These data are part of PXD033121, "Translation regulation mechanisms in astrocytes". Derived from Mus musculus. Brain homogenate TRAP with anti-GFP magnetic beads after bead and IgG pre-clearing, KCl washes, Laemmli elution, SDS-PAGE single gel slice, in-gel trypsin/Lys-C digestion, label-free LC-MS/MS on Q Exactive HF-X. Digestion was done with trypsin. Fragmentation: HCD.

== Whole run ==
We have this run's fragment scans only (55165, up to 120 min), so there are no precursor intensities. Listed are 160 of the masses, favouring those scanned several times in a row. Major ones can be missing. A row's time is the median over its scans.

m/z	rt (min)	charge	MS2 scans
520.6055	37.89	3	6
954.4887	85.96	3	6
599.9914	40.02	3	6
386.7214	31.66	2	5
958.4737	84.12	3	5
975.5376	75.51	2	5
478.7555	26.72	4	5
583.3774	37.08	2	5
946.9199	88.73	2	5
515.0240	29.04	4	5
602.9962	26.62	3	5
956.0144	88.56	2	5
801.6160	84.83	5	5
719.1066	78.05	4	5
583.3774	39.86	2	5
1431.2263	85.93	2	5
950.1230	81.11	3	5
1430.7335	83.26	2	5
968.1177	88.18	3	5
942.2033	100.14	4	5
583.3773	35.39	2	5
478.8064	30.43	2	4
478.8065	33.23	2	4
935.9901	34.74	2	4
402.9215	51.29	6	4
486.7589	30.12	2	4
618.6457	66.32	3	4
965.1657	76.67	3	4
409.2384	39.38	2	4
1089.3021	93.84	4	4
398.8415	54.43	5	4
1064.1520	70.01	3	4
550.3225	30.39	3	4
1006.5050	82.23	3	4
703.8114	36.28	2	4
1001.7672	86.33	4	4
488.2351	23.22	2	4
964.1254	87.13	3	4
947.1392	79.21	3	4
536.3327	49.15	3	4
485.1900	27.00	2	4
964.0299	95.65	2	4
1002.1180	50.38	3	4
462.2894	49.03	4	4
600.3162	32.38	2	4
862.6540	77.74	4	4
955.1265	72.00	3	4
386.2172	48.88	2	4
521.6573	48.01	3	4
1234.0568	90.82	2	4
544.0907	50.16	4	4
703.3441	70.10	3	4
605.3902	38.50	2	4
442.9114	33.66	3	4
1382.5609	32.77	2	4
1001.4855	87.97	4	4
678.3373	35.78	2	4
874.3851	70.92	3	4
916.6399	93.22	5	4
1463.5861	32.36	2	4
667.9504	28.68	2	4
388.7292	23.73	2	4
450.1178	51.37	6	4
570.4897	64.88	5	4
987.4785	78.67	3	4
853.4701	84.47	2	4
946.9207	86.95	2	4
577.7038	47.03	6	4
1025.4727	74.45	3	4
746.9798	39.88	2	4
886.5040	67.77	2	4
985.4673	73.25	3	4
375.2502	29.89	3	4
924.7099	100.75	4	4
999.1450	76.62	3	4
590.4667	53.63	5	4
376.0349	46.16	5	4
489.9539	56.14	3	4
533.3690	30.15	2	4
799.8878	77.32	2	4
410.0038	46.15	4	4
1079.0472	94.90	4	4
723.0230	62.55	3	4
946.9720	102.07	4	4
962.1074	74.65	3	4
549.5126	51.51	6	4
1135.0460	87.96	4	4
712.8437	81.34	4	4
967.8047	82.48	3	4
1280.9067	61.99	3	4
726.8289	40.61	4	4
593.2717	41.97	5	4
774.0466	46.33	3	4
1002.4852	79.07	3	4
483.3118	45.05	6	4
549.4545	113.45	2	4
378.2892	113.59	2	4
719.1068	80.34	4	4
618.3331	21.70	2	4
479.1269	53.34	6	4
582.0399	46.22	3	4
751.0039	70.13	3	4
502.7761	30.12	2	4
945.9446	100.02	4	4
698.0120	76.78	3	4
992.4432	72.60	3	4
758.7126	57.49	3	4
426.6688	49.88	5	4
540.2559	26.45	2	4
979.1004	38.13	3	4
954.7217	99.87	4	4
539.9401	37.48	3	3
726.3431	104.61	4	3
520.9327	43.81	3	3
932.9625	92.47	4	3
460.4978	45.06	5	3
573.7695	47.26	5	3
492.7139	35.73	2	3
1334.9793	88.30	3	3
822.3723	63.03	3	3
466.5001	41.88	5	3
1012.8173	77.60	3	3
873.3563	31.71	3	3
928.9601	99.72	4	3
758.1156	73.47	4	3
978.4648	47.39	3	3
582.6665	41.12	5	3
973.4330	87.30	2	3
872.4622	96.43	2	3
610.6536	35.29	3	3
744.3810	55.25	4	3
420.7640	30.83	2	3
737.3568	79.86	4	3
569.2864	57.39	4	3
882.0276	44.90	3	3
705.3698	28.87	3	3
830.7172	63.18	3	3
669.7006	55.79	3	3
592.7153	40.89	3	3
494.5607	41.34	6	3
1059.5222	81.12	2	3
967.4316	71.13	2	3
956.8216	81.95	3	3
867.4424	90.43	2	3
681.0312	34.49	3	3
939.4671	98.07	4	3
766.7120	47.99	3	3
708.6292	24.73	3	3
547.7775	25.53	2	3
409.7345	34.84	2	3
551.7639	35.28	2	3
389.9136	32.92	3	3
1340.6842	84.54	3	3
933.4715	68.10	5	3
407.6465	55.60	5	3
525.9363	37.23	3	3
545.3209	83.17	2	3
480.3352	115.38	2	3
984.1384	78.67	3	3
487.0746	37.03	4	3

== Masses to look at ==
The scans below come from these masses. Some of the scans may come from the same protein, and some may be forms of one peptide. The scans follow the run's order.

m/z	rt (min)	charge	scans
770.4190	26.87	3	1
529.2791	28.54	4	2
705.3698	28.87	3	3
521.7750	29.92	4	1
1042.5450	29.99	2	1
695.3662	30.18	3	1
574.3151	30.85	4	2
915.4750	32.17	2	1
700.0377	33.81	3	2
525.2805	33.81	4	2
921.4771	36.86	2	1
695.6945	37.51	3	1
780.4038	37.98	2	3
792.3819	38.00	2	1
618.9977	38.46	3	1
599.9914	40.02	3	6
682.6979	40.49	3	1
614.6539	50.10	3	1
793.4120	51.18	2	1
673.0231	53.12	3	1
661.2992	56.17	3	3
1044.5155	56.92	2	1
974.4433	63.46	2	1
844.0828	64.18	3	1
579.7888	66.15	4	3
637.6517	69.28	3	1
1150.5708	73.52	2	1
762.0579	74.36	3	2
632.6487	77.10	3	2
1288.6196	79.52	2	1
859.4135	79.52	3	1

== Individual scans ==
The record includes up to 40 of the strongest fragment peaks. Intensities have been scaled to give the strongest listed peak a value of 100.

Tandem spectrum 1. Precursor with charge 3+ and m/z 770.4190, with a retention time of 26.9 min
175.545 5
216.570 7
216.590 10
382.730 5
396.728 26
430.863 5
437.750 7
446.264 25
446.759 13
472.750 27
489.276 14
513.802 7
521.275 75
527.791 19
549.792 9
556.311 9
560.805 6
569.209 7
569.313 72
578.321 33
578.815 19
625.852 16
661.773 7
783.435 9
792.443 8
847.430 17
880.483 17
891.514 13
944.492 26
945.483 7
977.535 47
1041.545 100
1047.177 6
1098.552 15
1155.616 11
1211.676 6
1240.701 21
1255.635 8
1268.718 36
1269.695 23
Possible identities:
#1 GRPK[+57.0215]APQVYTIPPPKEQM[+15.9949]AK (less likely)
#2 [+57.0215]-GRPKAPQVYTIPPPKEQM[+15.9949]AK (less likely)
Too few site-determining ions to place the modification firmly.
Protein: Ig gamma-1 chain C region secreted form (Ighg1, P01868), if the peptide is right
Assigned peaks (best match): b7^2+ (396.728); b8-NH3^2+ (437.750); b8^2+ (446.264); y8^2+ (472.750); y9-CH4SO^2+ (489.276); y9^2+ (521.275); b9^2+ (527.791); b10-H2O^2+ (569.313); b10^2+ (578.321); b11-H2O^2+ (625.852); y7-CH4SO (783.435); b7 (792.443); y7 (847.430); b8 (891.514); y8 (944.492); y9 (1041.545); b10 (1155.616); b11 (1268.718)

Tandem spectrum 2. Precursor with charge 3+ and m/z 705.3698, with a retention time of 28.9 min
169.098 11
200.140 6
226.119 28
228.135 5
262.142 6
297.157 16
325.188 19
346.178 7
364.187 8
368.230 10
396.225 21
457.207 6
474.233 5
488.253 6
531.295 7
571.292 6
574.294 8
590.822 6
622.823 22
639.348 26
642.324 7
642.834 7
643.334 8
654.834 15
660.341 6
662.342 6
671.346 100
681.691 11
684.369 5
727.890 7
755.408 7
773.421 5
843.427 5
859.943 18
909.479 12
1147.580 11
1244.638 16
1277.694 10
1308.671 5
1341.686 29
Possible identities:
#1 APQVYTIPPPKE[+57.0215]QM[+15.9949]AKDK (less likely)
#2 APQVYTIPPPKEQM[+15.9949]AK[+57.0215]DK (less likely)
#3 APQVYTIPPPK[+57.0215]EQM[+15.9949]AKDK (less likely)
Too few site-determining ions to place the modification firmly.
Protein: Ig gamma-1 chain C region secreted form (Ighg1, P01868), if the peptide is right
Assigned peaks (best match): b2 (169.098); internal AK (200.140); internal PQ (226.119); internal QV (228.135); y2 (262.142); b3 (297.157); internal PQV (325.188); internal VYT-H2O (346.178); internal VYT (364.187); a4 (368.230); b4 (396.225); internal PQVY (488.253); y9^2+ (574.294); y10-CH4SO^2+ (590.822); y10^2+ (622.823); y11-CH4SO^2+ (639.348); b6-H2O (642.324); b6 (660.341); y11-H2O^2+ (662.342); y11^2+ (671.346); y17^3+ (681.691); y12^2+ (727.890); b7-H2O (755.408); b7 (773.421); y14^2+ (859.943); y15^2+ (909.479); y9 (1147.580); y10 (1244.638); y11-CH4SO (1277.694); y11 (1341.686)

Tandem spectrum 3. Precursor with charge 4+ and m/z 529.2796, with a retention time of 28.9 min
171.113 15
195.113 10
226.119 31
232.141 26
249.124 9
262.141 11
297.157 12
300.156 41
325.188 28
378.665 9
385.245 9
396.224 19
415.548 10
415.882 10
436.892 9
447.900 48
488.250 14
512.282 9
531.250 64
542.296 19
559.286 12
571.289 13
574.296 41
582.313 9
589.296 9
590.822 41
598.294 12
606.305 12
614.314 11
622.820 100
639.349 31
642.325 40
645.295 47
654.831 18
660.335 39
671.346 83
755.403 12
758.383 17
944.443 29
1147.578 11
Possible identities:
#1 APQVYTIPPPKE[+57.0215]QM[+15.9949]AKDK (less likely)
#2 APQVYTIPPPKEQM[+15.9949]AK[+57.0215]DK (less likely)
#3 APQVYTIPPPK[+57.0215]EQM[+15.9949]AKDK (less likely)
Too few site-determining ions to place the modification firmly.
Protein: Ig gamma-1 chain C region secreted form (Ighg1, P01868), if the peptide is right
Assigned peaks (best match): internal PP (195.113); internal PQ (226.119); y2 (262.141); b3 (297.157); internal PQV (325.188); b4 (396.224); y10^3+ (415.548); y10^3+ isotope (415.882); y11^3+ (447.900); internal PQVY (488.250); y9-CH4SO^2+ (542.296); b5 (559.286); y9^2+ (574.296); internal PQVYT (589.296); y10-CH4SO^2+ (590.822); y10-NH3^2+ (614.314); y10^2+ (622.820); y11-CH4SO^2+ (639.349); b6-H2O (642.325); b6 (660.335); y11^2+ (671.346); b7-H2O (755.403); y9 (1147.578)

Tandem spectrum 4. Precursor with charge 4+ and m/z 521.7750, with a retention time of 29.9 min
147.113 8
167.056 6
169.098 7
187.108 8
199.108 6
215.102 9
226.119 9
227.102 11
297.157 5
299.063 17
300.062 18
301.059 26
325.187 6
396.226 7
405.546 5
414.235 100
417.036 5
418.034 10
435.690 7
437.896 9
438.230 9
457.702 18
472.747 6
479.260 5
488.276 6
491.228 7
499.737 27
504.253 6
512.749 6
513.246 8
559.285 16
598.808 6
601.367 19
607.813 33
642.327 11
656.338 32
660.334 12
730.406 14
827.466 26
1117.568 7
Possible identities:
#1 APQVYTIPPPKEQMAK[+43.0058]DK (about even)
#2 APQVYTIPPPK[+43.0058]EQMAKDK (less likely)
Too few site-determining ions to place the modification firmly.
Protein: Ig gamma-1 chain C region secreted form (Ighg1, P01868), if the peptide is right
Assigned peaks (best match): y1 (147.113); b2 (169.098); b3 (297.157); internal PQV (325.187); b4 (396.226); y10^3+ (405.546); y11^3+ (437.896); y11^3+ isotope (438.230); b5 (559.285); y10-H2O^2+ (598.808); y10^2+ (607.813); b6-H2O (642.327); y11^2+ (656.338); b6 (660.334); y9 (1117.568)

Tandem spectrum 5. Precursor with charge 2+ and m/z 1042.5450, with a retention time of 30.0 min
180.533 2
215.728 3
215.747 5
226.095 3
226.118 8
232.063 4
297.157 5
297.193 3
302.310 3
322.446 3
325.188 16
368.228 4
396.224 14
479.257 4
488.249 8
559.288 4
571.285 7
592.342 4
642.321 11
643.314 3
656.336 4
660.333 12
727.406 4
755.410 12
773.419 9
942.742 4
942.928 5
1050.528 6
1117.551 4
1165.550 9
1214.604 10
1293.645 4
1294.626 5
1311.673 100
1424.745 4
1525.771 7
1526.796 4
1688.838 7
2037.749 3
Possible identities:
#1 APQVYTIPPPKEQMAK[+43.0058]DK (less likely)
#2 APQVYTIPPPK[+43.0058]EQMAKDK (less likely)
Too few site-determining ions to place the modification firmly.
Protein: Ig gamma-1 chain C region secreted form (Ighg1, P01868), if the peptide is right
Assigned peaks (best match): internal PQ (226.118); b3 (297.157); internal PQV (325.188); a4 (368.228); b4 (396.224); internal PQVY (488.249); b5 (559.288); b6-H2O (642.321); b6-NH3 (643.314); y11^2+ (656.336); b6 (660.333); b7-H2O (755.410); b7 (773.419); y9 (1117.551); y10 (1214.604); y11-H2O (1293.645); y11-NH3 (1294.626); y11 (1311.673); y12 (1424.745); y14 (1688.838)

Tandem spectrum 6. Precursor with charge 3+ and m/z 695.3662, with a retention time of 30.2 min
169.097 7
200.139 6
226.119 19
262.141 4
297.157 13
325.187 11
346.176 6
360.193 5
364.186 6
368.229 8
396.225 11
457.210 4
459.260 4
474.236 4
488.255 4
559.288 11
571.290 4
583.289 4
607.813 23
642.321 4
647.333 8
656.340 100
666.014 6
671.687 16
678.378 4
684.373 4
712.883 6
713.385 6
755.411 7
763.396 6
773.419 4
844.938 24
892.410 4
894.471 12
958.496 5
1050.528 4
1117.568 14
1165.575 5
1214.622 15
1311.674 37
Possible identities:
#1 APQVYTIPPPKEQMAK[+43.0058]DK (more likely than not)
#2 APQVYTIPPPK[+43.0058]EQMAKDK (less likely)
Too few site-determining ions to place the modification firmly.
Protein: Ig gamma-1 chain C region secreted form (Ighg1, P01868), if the peptide is right
Assigned peaks (best match): b2 (169.097); internal PQ (226.119); y2 (262.141); b3 (297.157); internal PQV (325.187); internal VYT-H2O (346.176); internal VYT (364.186); a4 (368.229); b4 (396.225); b5 (559.288); y10^2+ (607.813); b6-H2O (642.321); y11-H2O^2+ (647.333); y11^2+ (656.340); y17^3+ (671.687); y12^2+ (712.883); y12^2+ isotope (713.385); b7-H2O (755.411); b7 (773.419); y14^2+ (844.938); y15^2+ (894.471); y16^2+ (958.496); y9 (1117.568); y10 (1214.622); y11 (1311.674)

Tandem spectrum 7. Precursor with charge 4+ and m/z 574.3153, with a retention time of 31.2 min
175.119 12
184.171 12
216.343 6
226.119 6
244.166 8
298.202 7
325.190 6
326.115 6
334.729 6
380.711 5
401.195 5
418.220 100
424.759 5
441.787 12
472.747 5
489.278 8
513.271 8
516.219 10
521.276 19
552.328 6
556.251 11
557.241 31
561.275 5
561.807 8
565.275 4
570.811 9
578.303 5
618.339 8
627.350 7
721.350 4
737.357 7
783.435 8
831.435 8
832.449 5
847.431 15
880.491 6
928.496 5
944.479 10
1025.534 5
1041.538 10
Possible identities:
#1 [+42.0106]-GRPKAPQVYTIPPPKEQM[+15.9949]AK (less likely)
Protein: Ig gamma-1 chain C region secreted form (Ighg1, P01868), if the peptide is right
Assigned peaks: b6^2+ (325.190); b7-NH3^2+ (380.711); y8^2+ (472.747); y9^2+ (521.276); b5 (552.328); b10-H2O^2+ (561.807); b10^2+ (570.811); b11-H2O^2+ (618.339); b11^2+ (627.350); y7-CH4SO (783.435); y7 (847.431); y8-CH4SO (880.491); y8 (944.479); y9 (1041.538)

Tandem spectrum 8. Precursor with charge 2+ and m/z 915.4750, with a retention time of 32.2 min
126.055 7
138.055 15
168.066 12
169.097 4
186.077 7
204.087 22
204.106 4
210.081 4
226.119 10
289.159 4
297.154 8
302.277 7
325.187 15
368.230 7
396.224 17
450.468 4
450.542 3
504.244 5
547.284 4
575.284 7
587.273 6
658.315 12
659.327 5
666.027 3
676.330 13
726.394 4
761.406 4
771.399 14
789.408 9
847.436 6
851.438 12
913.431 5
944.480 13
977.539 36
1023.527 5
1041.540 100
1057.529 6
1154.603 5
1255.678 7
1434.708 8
Possible identities: not identified

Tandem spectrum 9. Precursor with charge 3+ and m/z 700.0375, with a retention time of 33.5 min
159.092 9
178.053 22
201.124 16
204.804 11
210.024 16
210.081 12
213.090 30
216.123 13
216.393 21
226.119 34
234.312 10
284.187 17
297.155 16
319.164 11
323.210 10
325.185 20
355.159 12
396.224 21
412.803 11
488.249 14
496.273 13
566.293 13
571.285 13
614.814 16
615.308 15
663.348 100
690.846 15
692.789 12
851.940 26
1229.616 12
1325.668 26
Possible identities:
#1 APQVYTIPPPKEQMAKD[+57.0215]K (less likely)
Protein: Ig gamma-1 chain C region secreted form (Ighg1, P01868), if the peptide is right
Assigned peaks: b3 (297.155); y2 (319.164); internal PPK (323.210); internal PQV (325.185); b4 (396.224); internal PQVY (488.249); y9^2+ (566.293); y10^2+ (614.814); y11^2+ (663.348); y14^2+ (851.940); y11 (1325.668)

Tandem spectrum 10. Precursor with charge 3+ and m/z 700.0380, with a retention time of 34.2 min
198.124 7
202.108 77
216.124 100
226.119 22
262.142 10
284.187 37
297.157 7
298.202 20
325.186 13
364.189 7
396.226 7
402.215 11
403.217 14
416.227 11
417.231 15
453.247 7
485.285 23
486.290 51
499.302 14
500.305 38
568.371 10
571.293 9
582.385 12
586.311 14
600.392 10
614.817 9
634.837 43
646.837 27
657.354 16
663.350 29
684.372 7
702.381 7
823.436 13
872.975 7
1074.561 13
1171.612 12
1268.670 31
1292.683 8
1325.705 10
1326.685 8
Possible identities:
#1 [+57.0215]-APQVYTIPPPKEQMAKDK (less likely)
Protein: Ig gamma-1 chain C region secreted form (Ighg1, P01868), if the peptide is right
Assigned peaks: a2 (198.124); b2 (226.119); y2 (262.142); internal PQV (325.186); internal VYT (364.189); b4 (453.247); y10^2+ (586.311); y11^2+ (634.837); y17^3+ (657.354); internal PQVYTI (702.381); y14^2+ (823.436); y15^2+ (872.975); y9 (1074.561); y10 (1171.612); y11 (1268.670)

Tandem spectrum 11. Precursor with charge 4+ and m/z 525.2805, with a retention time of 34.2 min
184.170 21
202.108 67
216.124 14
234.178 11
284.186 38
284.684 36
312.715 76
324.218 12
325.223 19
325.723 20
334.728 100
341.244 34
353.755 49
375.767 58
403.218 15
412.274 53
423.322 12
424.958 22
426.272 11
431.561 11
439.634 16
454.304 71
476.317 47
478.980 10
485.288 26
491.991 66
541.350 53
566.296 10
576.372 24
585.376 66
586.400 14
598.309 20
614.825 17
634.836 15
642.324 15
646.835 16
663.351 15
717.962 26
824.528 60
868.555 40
Possible identities:
#1 APQVYTIPPPKEQMAKD[+57.0215]K (less likely)
#2 APQVYTIPPPKEQM[+57.0215]AKDK (less likely)
#3 APQVYTIPPPKE[+57.0215]QMAKDK (less likely)
#4 APQVYTIPPPKEQMAK[+57.0215]DK (less likely)
Too few site-determining ions to place the modification firmly.
Protein: Ig gamma-1 chain C region secreted form (Ighg1, P01868), if the peptide is right
Assigned peaks (best match): y9^2+ (566.296); y10^2+ (614.825); b6-H2O (642.324); y11^2+ (663.351)

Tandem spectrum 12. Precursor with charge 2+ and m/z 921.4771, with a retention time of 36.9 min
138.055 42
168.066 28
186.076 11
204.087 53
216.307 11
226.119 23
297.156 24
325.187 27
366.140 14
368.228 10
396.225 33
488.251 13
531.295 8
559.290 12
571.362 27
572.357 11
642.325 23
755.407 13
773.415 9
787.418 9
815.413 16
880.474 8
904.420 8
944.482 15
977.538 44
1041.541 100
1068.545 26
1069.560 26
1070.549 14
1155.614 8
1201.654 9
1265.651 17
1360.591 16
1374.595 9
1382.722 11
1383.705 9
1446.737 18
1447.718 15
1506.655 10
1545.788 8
Possible identities: no peptide assigned

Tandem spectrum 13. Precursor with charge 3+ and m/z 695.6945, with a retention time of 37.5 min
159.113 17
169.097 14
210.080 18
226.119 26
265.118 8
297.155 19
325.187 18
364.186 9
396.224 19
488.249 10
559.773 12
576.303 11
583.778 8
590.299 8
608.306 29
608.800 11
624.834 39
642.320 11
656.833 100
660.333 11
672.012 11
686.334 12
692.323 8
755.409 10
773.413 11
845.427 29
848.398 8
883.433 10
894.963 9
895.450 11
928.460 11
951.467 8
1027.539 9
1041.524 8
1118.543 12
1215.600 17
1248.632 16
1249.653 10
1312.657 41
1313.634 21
Possible identities:
#1 APQVYTIPPPKEQM[+15.9949]AK[+27.9949]DK (less likely)
#2 APQVYTIPPPK[+27.9949]EQM[+15.9949]AKDK (less likely)
Too few site-determining ions to place the modification firmly.
Protein: Ig gamma-1 chain C region secreted form (Ighg1, P01868), if the peptide is right
Assigned peaks (best match): b2 (169.097); internal PQ (226.119); internal YT (265.118); b3 (297.155); internal PQV (325.187); internal VYT (364.186); b4 (396.224); internal PQVY (488.249); y9^2+ (559.773); y10-CH4SO^2+ (576.303); y10^2+ (608.306); y11-CH4SO^2+ (624.834); b6-H2O (642.320); y11^2+ (656.833); b6 (660.333); y17^3+ (672.012); b7-H2O (755.409); b7 (773.413); y14^2+ (845.427); y15^2+ (894.963); y9 (1118.543); y10 (1215.600); y11 (1312.657)

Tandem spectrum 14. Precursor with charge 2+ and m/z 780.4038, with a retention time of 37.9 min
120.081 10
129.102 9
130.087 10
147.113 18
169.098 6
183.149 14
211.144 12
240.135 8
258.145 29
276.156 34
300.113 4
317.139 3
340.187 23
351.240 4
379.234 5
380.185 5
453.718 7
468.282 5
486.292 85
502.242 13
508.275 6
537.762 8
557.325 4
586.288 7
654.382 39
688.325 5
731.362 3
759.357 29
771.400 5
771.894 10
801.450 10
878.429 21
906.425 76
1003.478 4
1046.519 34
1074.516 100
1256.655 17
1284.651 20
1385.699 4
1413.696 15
Possible identities:
#1 C[+57.0215]RVNSAAFPAPIEK (almost certain)
Protein: Ig gamma-1 chain C region secreted form (Ighg1, P01868)
Assigned peaks: imm(F) (120.081); y1-H2O (129.102); y1-NH3 (130.087); y1 (147.113); internal PA (169.098); internal PI-CO (183.149); internal PI (211.144); y2-H2O (258.145); y2 (276.156); b2-NH3 (300.113); b2 (317.139); internal PIE (340.187); internal PAPI (379.234); b7^2+ (380.185); b8^2+ (453.718); y4-H2O (468.282); y4 (486.292); b9^2+ (502.242); internal PAPIE (508.275); b10^2+ (537.762); y5 (557.325); b11^2+ (586.288); y6 (654.382); b6 (688.325); a7 (731.362); b7 (759.357); precursor-H2O^2+ (771.400); precursor-NH3^2+ (771.894); y7 (801.450); a8 (878.429); b8 (906.425); b9 (1003.478); a10 (1046.519); b10 (1074.516); a12 (1256.655); b12 (1284.651); a13 (1385.699); b13 (1413.696)

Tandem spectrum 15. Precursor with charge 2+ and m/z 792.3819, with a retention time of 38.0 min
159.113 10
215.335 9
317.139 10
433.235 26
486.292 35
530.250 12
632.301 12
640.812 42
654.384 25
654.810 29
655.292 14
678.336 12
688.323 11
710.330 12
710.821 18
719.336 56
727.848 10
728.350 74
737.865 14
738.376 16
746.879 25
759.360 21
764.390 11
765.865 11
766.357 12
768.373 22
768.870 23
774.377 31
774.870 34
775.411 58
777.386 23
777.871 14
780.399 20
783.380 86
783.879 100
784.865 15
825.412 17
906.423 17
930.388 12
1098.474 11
Possible identities: no reliable match

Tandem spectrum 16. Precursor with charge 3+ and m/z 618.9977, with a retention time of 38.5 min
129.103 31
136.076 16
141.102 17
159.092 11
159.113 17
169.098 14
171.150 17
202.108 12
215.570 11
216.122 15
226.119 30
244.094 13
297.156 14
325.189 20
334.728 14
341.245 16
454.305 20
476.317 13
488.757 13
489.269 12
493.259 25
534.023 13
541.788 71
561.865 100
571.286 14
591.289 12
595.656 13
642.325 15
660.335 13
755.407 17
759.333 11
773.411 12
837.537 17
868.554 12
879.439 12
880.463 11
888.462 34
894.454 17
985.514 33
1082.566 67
Possible identities:
#1 APQVYTIPPPKEQM[+57.0215]AK (less likely)
#2 APQVYTIPPPKE[+57.0215]QMAK (less likely)
#3 APQVYTIPPPK[+57.0215]EQMAK (less likely)
Too few site-determining ions to place the modification firmly.
Protein: Ig gamma-1 chain C region secreted form (Ighg1, P01868), if the peptide is right
Assigned peaks (best match): y1-H2O (129.103); imm(Y) (136.076); a2 (141.102); b2 (169.098); internal PQ (226.119); b3 (297.156); internal PQV (325.189); y8^2+ (493.259); y9^2+ (541.788); b6-H2O (642.325); b6 (660.335); b7-H2O (755.407); b7 (773.411); y7 (888.462); y8 (985.514); y9 (1082.566)

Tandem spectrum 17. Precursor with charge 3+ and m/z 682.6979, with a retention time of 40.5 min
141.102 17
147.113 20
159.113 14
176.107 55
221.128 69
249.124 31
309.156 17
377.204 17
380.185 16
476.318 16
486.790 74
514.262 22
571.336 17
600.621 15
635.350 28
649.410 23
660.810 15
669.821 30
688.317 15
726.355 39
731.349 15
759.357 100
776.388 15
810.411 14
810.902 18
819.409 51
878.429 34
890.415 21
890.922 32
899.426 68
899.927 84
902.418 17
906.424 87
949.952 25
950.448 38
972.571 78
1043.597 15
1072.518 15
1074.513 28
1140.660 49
Possible identities:
#1 C[+57.0215]RVNSAAFPAPIE[+57.0215]KTISK (less likely)
#2 C[+57.0215]RVNSAAFPAPIEK[+57.0215]TISK (less likely)
Too few site-determining ions to place the modification firmly.
Protein: Ig gamma-1 chain C region secreted form (Ighg1, P01868), if the peptide is right
Assigned peaks (best match): y1 (147.113); b7^2+ (380.185); y8^2+ (486.790); b6 (688.317); b7 (759.357); a8 (878.429); b8 (906.424); y8 (972.571); y9 (1043.597); b10 (1074.513); y10 (1140.660)

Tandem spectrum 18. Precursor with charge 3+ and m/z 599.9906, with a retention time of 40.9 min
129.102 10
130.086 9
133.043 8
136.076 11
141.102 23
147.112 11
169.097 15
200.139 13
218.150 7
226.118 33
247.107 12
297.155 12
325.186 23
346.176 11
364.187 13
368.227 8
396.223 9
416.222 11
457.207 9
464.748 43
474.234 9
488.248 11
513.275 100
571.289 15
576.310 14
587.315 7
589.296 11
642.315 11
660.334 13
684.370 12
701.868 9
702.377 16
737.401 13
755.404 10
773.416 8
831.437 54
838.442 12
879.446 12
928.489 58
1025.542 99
Possible identities:
#1 APQVYTIPPPKEQMAK (almost certain)
Protein: Ig gamma-1 chain C region secreted form (Ighg1, P01868)
Assigned peaks: y1-H2O (129.102); y1-NH3 (130.086); imm(Y) (136.076); a2 (141.102); y1 (147.112); b2 (169.097); y2-H2O (200.139); y2 (218.150); internal PQ (226.118); b3 (297.155); internal PQV (325.186); internal VYT-H2O (346.176); internal VYT (364.187); a4 (368.227); b4 (396.223); y7^2+ (416.222); y8^2+ (464.748); internal PQVY (488.248); y9^2+ (513.275); y15^3+ (576.310); internal PQVYT (589.296); b6 (660.334); y12^2+ (701.868); internal PQVYTI (702.377); b7-H2O (755.404); b7 (773.416); y7 (831.437); y8 (928.489); y9 (1025.542)

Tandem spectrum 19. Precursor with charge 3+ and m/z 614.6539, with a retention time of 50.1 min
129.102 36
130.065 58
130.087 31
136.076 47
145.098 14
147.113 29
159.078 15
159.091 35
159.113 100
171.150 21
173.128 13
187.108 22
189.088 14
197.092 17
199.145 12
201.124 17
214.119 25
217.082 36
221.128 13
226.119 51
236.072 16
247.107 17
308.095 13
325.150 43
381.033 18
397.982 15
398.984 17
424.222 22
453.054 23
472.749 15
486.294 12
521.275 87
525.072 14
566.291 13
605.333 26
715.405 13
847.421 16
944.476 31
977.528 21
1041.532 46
Possible identities:
#1 [+27.9949]-APQVYTIPPPKEQM[+15.9949]AK (less likely)
Protein: Ig gamma-1 chain C region secreted form (Ighg1, P01868), if the peptide is right
Assigned peaks: y1-H2O (129.102); y1-NH3 (130.087); imm(Y) (136.076); y1 (147.113); b2 (197.092); y2-NH3 (201.124); b3 (325.150); b4 (424.222); y8^2+ (472.749); y9^2+ (521.275); y7 (847.421); y8 (944.476); b9-H2O (977.528); y9 (1041.532)

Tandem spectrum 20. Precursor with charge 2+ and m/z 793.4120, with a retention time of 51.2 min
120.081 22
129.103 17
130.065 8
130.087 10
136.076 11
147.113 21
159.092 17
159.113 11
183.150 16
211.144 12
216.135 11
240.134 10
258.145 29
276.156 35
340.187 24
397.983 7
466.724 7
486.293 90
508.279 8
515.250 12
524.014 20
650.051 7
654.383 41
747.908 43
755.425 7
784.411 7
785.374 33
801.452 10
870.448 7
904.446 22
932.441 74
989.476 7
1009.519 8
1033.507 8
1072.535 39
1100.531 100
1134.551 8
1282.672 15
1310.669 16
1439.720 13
Possible identities: unknown

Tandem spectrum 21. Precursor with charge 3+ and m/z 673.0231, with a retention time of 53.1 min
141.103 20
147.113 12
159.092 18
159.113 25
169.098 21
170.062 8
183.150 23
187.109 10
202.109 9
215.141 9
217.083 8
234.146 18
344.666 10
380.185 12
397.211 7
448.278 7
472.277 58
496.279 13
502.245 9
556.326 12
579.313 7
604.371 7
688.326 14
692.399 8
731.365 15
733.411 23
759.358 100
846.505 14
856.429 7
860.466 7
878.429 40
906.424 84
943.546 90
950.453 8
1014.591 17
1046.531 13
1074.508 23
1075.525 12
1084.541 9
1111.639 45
Compared with scan 14, the neutral mass is about 457.25 Da heavier. Recurring here: scan 14's b6, b7, b7^2+, b8, b9^2+, b10 and y1. Shifted by that mass: scan 14's y2 to 733.411 (y6 here), y4 to 943.546 (y8 here), y5 to 1014.591 (y9 here), y6 to 1111.639 (y10 here).
Possible identities:
#1 C[+57.0215]RVNSAAFPAPIEK[+27.9949]TISK (highly likely)
Protein: Ig gamma-1 chain C region secreted form (Ighg1, P01868)
Assigned peaks: internal PA-CO (141.103); y1 (147.113); internal PA (169.098); internal TI (215.141); y2 (234.146); b6^2+ (344.666); b7^2+ (380.185); y4 (448.278); y8^2+ (472.277); internal PIEK[+27.9949] (496.279); b9^2+ (502.245); y10^2+ (556.326); y5 (604.371); b6 (688.326); a7 (731.365); y6 (733.411); b7 (759.358); y7 (846.505); a8 (878.429); b8 (906.424); y8 (943.546); y9 (1014.591); a10 (1046.531); b10 (1074.508); y10 (1111.639)

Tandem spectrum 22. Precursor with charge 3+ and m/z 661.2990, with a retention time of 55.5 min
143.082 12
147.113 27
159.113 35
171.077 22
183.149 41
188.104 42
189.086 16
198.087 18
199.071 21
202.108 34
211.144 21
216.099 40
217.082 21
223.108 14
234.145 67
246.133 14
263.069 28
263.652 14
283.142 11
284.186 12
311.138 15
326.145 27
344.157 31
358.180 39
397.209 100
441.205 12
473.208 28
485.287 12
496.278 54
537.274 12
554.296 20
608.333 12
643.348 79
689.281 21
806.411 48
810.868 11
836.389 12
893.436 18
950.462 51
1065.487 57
Possible identities:
#1 NTQPIM[+15.9949]DTDGSYFVYSK (almost certain)
Protein: Ig gamma-1 chain C region secreted form (Ighg1, P01868) (or a close relative)
Assigned peaks: y1 (147.113); internal PI-CO (183.149); a2 (188.104); internal DT-CO (189.086); b2-H2O (198.087); b2-NH3 (199.071); internal PI (211.144); b2 (216.099); internal DT (217.082); y2 (234.145); internal M[+15.9949]D (263.069); internal YF-CO (283.142); internal YF (311.138); b3-H2O (326.145); b3 (344.157); internal PIM[+15.9949] (358.180); y3 (397.209); b4 (441.205); internal PIM[+15.9949]D (473.208); y4 (496.278); b5-NH3 (537.274); b5 (554.296); y5 (643.348); internal PIM[+15.9949]DTD (689.281); y6 (806.411); y14-H2O^2+ (810.868); y7 (893.436); y8 (950.462); y9 (1065.487)

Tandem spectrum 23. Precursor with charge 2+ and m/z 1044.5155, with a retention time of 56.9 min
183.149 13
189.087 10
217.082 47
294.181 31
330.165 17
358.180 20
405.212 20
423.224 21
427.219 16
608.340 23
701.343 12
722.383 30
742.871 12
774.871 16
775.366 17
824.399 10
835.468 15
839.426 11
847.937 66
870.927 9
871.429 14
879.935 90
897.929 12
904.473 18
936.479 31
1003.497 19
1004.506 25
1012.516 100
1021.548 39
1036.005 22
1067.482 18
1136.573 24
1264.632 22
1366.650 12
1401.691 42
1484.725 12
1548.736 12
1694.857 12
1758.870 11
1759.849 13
Possible identities:
#1 SELPIM[+15.9949]HQDWLNGKEFK (almost certain)
Protein: Ig gamma-1 chain C region secreted form (Ighg1, P01868)
Assigned peaks: a2 (189.087); b2 (217.082); y2 (294.181); b3 (330.165); internal PIM[+15.9949] (358.180); y3-H2O (405.212); y3 (423.224); b4 (427.219); y5 (608.340); y11^2+ (701.343); y6 (722.383); y12-CH4SO^2+ (742.871); y12^2+ (774.871); y12^2+ isotope (775.366); b7 (824.399); y7 (835.468); y14-CH4SO^2+ (847.937); y14-H2O^2+ (870.927); y14-NH3^2+ (871.429); y14^2+ (879.935); b15^2+ (897.929); y15-CH4SO^2+ (904.473); y15^2+ (936.479); precursor-CH4SO^2+ (1012.516); y8 (1021.548); precursor-NH3^2+ (1036.005); b9 (1067.482); y9 (1136.573); y10 (1264.632); b11 (1366.650); y11 (1401.691); y12-CH4SO (1484.725); y12 (1548.736); y14-CH4SO (1694.857); y14 (1758.870)

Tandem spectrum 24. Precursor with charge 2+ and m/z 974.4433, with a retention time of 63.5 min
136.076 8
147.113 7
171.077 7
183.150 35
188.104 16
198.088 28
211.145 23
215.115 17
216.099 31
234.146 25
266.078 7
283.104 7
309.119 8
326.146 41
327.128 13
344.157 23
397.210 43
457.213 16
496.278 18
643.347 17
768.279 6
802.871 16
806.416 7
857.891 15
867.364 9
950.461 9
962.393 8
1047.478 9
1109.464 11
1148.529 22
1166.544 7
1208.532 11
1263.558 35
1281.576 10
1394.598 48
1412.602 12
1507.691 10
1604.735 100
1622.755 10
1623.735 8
Possible identities: no reliable match

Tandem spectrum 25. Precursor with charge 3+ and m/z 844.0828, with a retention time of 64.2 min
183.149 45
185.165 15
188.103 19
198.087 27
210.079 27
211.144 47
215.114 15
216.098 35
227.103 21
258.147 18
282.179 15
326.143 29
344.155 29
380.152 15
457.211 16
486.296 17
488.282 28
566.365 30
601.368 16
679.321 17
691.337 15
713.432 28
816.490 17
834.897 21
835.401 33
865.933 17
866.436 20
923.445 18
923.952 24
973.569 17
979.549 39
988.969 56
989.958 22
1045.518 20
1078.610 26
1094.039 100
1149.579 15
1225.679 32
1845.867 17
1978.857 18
Possible identities:
#1 NTQPIMDTD[-18.0106]GSYFVYSKLNVQK (less likely)
#2 NTQPIMDT[-18.0106]DGSYFVYSKLNVQK (less likely)
#3 NTQPIMDTDGS[-18.0106]YFVYSKLNVQK (less likely)
Too few site-determining ions to place the modification firmly.
Protein: Ig gamma-1 chain C region secreted form (Ighg1, P01868) (or a close relative)
Assigned peaks (best match): internal PI-CO (183.149); a2 (188.103); b2-H2O (198.087); internal PI (211.144); b2 (216.098); y2-NH3 (258.147); b3-H2O (326.143); b3 (344.155); internal PIMD (457.211); y4 (488.282); y5 (601.368); y7 (816.490); y15^2+ (865.933); y15^2+ isotope (866.436); y16^2+ (923.445); y16^2+ isotope (923.952); y8 (979.549); y17^2+ (988.969); y18^2+ (1045.518); y9 (1078.610); y19^2+ (1094.039); y20-NH3^2+ (1149.579); y10 (1225.679); y16 (1845.867)

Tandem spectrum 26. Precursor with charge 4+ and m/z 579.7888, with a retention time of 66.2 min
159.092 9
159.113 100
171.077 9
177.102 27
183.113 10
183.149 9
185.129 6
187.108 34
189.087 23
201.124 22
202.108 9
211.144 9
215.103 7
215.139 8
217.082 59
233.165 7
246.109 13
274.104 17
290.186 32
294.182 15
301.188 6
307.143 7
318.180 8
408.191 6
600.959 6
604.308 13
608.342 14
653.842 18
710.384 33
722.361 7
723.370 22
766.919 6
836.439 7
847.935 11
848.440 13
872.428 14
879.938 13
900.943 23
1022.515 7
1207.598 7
Possible identities: unknown

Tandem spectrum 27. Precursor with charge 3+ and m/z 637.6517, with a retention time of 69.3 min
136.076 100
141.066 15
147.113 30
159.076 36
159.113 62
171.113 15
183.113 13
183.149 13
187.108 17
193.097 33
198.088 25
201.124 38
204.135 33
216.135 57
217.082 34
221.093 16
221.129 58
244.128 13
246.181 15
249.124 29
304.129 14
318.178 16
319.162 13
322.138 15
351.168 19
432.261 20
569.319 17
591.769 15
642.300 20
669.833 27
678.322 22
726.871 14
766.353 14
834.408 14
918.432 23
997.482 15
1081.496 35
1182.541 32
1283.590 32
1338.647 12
Possible identities:
#1 [+57.0215]-SVSELPIMHQDWLNGK (less likely)
Protein: Ig gamma-1 chain C region secreted form (Ighg1, P01868), if the peptide is right
Assigned peaks: y1 (147.113); y2-NH3 (187.108); y2 (204.135); y4^2+ (216.135); b2 (244.128); y3 (318.178); y11^2+ (669.833); y14^2+ (834.408); y8 (997.482); y11 (1338.647)

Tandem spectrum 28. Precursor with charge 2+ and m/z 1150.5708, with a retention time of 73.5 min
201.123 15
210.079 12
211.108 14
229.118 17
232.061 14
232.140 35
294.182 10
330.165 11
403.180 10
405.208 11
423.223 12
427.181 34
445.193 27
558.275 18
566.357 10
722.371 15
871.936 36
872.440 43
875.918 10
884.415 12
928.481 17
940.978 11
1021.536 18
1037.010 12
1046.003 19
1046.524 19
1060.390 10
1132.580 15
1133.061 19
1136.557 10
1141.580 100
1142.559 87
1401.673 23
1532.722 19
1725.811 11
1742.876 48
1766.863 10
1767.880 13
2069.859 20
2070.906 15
Against scan 23, the neutral mass is about 212.11 Da heavier. Recurring here: scan 23's y2, y3, y6, y8, y9 and y11.
Possible identities:
#1 [+42.0106]-SVSELPIMHQDWLNGKEFK (more likely than not)
Protein: Ig gamma-1 chain C region secreted form (Ighg1, P01868), if the peptide is right
Assigned peaks: a2 (201.123); b2-H2O (211.108); b2 (229.118); y2 (294.182); internal SEL (330.165); y3-H2O (405.208); y3 (423.223); b4-H2O (427.181); b4 (445.193); b5 (558.275); y6 (722.371); y14^2+ (871.936); y14^2+ isotope (872.440); y15^2+ (928.481); y8 (1021.536); y9 (1136.557); precursor-H2O^2+ (1141.580); y11 (1401.673); y12 (1532.722); y14-NH3 (1725.811); y14 (1742.876)

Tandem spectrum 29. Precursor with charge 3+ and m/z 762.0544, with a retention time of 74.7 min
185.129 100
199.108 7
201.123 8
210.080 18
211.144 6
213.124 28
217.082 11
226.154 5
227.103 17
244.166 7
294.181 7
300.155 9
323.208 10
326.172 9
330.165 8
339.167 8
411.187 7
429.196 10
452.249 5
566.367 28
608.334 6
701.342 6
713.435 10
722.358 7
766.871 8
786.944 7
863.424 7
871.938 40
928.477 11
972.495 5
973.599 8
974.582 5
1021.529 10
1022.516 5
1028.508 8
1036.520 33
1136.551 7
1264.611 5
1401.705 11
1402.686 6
Compared with scan 23, the neutral mass is about 196.12 Da heavier. The peaks in common include scan 23's y2, y5, y8, y9, y10, y11 and y11^2+.
Possible identities:
#1 [+26.0157]-SVSELPIMHQDWLNGKEFK (more likely than not)
Protein: Ig gamma-1 chain C region secreted form (Ighg1, P01868), if the peptide is right
Assigned peaks: a2 (185.129); internal LP (211.144); b2 (213.124); internal SE (217.082); y2 (294.181); b3 (300.155); internal SEL (330.165); b4-H2O (411.187); b4 (429.196); y5 (608.334); y11^2+ (701.342); y12^2+ (766.871); y14-NH3^2+ (863.424); y14^2+ (871.938); y15^2+ (928.477); y8 (1021.529); y17^2+ (1036.520); y9 (1136.551); y10 (1264.611); y11 (1401.705)

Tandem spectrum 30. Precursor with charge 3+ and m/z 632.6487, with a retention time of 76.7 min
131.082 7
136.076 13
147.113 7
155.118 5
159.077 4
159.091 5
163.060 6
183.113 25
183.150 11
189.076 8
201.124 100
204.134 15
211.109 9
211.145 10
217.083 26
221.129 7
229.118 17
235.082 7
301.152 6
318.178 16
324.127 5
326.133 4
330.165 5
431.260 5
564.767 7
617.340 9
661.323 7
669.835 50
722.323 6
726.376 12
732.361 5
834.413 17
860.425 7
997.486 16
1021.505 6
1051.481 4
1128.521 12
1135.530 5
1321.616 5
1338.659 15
Possible identities:
#1 [+42.0106]-SVSELPIMHQDWLNGK (more likely than not)
Protein: Ig gamma-1 chain C region secreted form (Ighg1, P01868), if the peptide is right
Assigned peaks: y1 (147.113); imm(W) (159.091); internal LP-CO (183.150); a2 (201.124); y2 (204.134); b2-H2O (211.109); internal LP (211.145); internal SE (217.083); b2 (229.118); y3-NH3 (301.152); y3 (318.178); internal SEL (330.165); y4 (431.260); y9^2+ (564.767); y5 (617.340); y11-NH3^2+ (661.323); y11^2+ (669.835); internal PIMHQD (722.323); y12^2+ (726.376); y6 (732.361); y14^2+ (834.413); y7 (860.425); y8 (997.486); y9 (1128.521); y11 (1338.659)

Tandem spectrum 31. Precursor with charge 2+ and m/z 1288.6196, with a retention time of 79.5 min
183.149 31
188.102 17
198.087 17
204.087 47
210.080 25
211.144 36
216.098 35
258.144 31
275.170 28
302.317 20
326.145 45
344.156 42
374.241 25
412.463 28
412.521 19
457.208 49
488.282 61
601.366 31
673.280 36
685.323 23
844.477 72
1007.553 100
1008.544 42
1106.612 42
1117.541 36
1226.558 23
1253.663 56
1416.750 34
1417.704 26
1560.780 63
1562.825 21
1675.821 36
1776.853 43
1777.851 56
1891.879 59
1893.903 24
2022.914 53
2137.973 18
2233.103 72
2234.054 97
Possible identities:
#1 NTQPIMDTDGSYFVYSK[+27.9949]LNVQK (more likely than not)
#2 NTQPIMDTDGSYFVYS[+27.9949]KLNVQK (less likely)
Too few site-determining ions to place the modification firmly.
Protein: Ig gamma-1 chain C region secreted form (Ighg1, P01868) (or a close relative)
Assigned peaks (best match): internal PI-CO (183.149); a2 (188.102); b2-H2O (198.087); internal PI (211.144); b2 (216.098); y2-NH3 (258.144); y2 (275.170); b3-H2O (326.145); b3 (344.156); y3 (374.241); internal PIMD (457.208); y4 (488.282); y5 (601.366); internal PIMDTD (673.280); b6 (685.323); y7 (844.477); y8 (1007.553); y9 (1106.612); y10 (1253.663); y11 (1416.750); y13 (1560.780); y14 (1675.821); y15 (1776.853); y15 isotope (1777.851); y16 (1891.879); y17 (2022.914); y19 (2233.103)

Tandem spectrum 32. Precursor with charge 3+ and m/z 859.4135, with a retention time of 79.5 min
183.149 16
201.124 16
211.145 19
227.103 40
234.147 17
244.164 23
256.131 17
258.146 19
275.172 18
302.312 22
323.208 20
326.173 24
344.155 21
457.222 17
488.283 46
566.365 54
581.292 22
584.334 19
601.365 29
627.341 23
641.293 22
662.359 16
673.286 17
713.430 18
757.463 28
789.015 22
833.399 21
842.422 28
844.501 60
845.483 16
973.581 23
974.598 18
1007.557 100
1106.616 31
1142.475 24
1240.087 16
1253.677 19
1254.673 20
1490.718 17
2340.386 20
Possible identities:
#1 NTQPIMDTDGSYFVYSK[+27.9949]LNVQK (about even)
Protein: Ig gamma-1 chain C region secreted form (Ighg1, P01868) (or a close relative), if the peptide is right
Assigned peaks: internal PI-CO (183.149); internal PI (211.145); y2-NH3 (258.146); y2 (275.172); b3 (344.155); y4 (488.283); y5-NH3 (584.334); y5 (601.365); y10^2+ (627.341); internal PIMDTD (673.286); y6 (757.463); y7 (844.501); y8 (1007.557); y9 (1106.616); b11-H2O (1142.475); y10 (1253.677); y10 isotope (1254.673)

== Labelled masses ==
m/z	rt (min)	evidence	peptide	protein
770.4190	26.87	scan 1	GRPK[+57.0215]APQVYTIPPPKEQM[+15.9949]AK (only a guess)	Ighg1, if the peptide is right
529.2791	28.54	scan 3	APQVYTIPPPKE[+57.0215]QM[+15.9949]AKDK (only a guess)	Ighg1, if the peptide is right
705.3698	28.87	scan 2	APQVYTIPPPKE[+57.0215]QM[+15.9949]AKDK (only a guess)	Ighg1, if the peptide is right
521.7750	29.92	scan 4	APQVYTIPPPKEQMAK[+43.0058]DK (only a guess)	Ighg1, if the peptide is right
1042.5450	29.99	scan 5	APQVYTIPPPKEQMAK[+43.0058]DK (only a guess)	Ighg1, if the peptide is right
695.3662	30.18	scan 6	APQVYTIPPPKEQMAK[+43.0058]DK (uncertain)	Ighg1, if the peptide is right
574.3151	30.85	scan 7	[+42.0106]-GRPKAPQVYTIPPPKEQM[+15.9949]AK (only a guess)	Ighg1, if the peptide is right
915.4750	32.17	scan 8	unlabelled	-
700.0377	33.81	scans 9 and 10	[+57.0215]-APQVYTIPPPKEQMAKDK (only a guess)	Ighg1, if the peptide is right
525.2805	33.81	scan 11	APQVYTIPPPKEQMAKD[+57.0215]K (only a guess)	Ighg1, if the peptide is right
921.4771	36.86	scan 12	unlabelled	-
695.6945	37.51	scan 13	APQVYTIPPPKEQM[+15.9949]AK[+27.9949]DK (only a guess)	Ighg1, if the peptide is right
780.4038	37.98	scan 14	C[+57.0215]RVNSAAFPAPIEK	Ighg1
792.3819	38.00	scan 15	unlabelled	-
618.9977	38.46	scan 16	APQVYTIPPPKEQM[+57.0215]AK (only a guess)	Ighg1, if the peptide is right
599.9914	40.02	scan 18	APQVYTIPPPKEQMAK	Ighg1
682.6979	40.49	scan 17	C[+57.0215]RVNSAAFPAPIE[+57.0215]KTISK (only a guess)	Ighg1, if the peptide is right
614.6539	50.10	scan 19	[+27.9949]-APQVYTIPPPKEQM[+15.9949]AK (only a guess)	Ighg1, if the peptide is right
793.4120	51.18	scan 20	unlabelled	-
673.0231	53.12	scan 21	C[+57.0215]RVNSAAFPAPIEK[+27.9949]TISK	Ighg1
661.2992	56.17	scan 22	NTQPIM[+15.9949]DTDGSYFVYSK	Ighg1 (or a close relative)
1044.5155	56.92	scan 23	SELPIM[+15.9949]HQDWLNGKEFK	Ighg1
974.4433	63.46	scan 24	unlabelled	-
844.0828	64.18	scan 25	NTQPIMDTD[-18.0106]GSYFVYSKLNVQK (site uncertain)	Ighg1 (or a close relative)
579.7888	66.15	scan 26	unlabelled	-
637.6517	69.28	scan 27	[+57.0215]-SVSELPIMHQDWLNGK (only a guess)	Ighg1, if the peptide is right
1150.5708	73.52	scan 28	[+42.0106]-SVSELPIMHQDWLNGKEFK (uncertain)	Ighg1, if the peptide is right
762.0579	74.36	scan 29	[+26.0157]-SVSELPIMHQDWLNGKEFK (uncertain)	Ighg1, if the peptide is right
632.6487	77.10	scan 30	[+42.0106]-SVSELPIMHQDWLNGK (uncertain)	Ighg1, if the peptide is right
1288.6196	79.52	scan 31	NTQPIMDTDGSYFVYSK[+27.9949]LNVQK (site uncertain)	Ighg1 (or a close relative)
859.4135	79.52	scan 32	NTQPIMDTDGSYFVYSK[+27.9949]LNVQK (only a guess)	Ighg1 (or a close relative), if the peptide is right

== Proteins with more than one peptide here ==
- Scans 14, 18, 21, 22, 23, 25 and 31: 6 peptides of Ig gamma-1 chain C region secreted form (Ighg1, P01868). These scans cover residues 181-215, 222-237 and 270-291 of its 324 residues. 2 of the peptides could also come from a close relative. Scans 1, 2, 3, 4, 5, 6, 7, 9, 10, 11, 13, 16, 17, 19, 27, 28, 29, 30 and 32 may belong here too.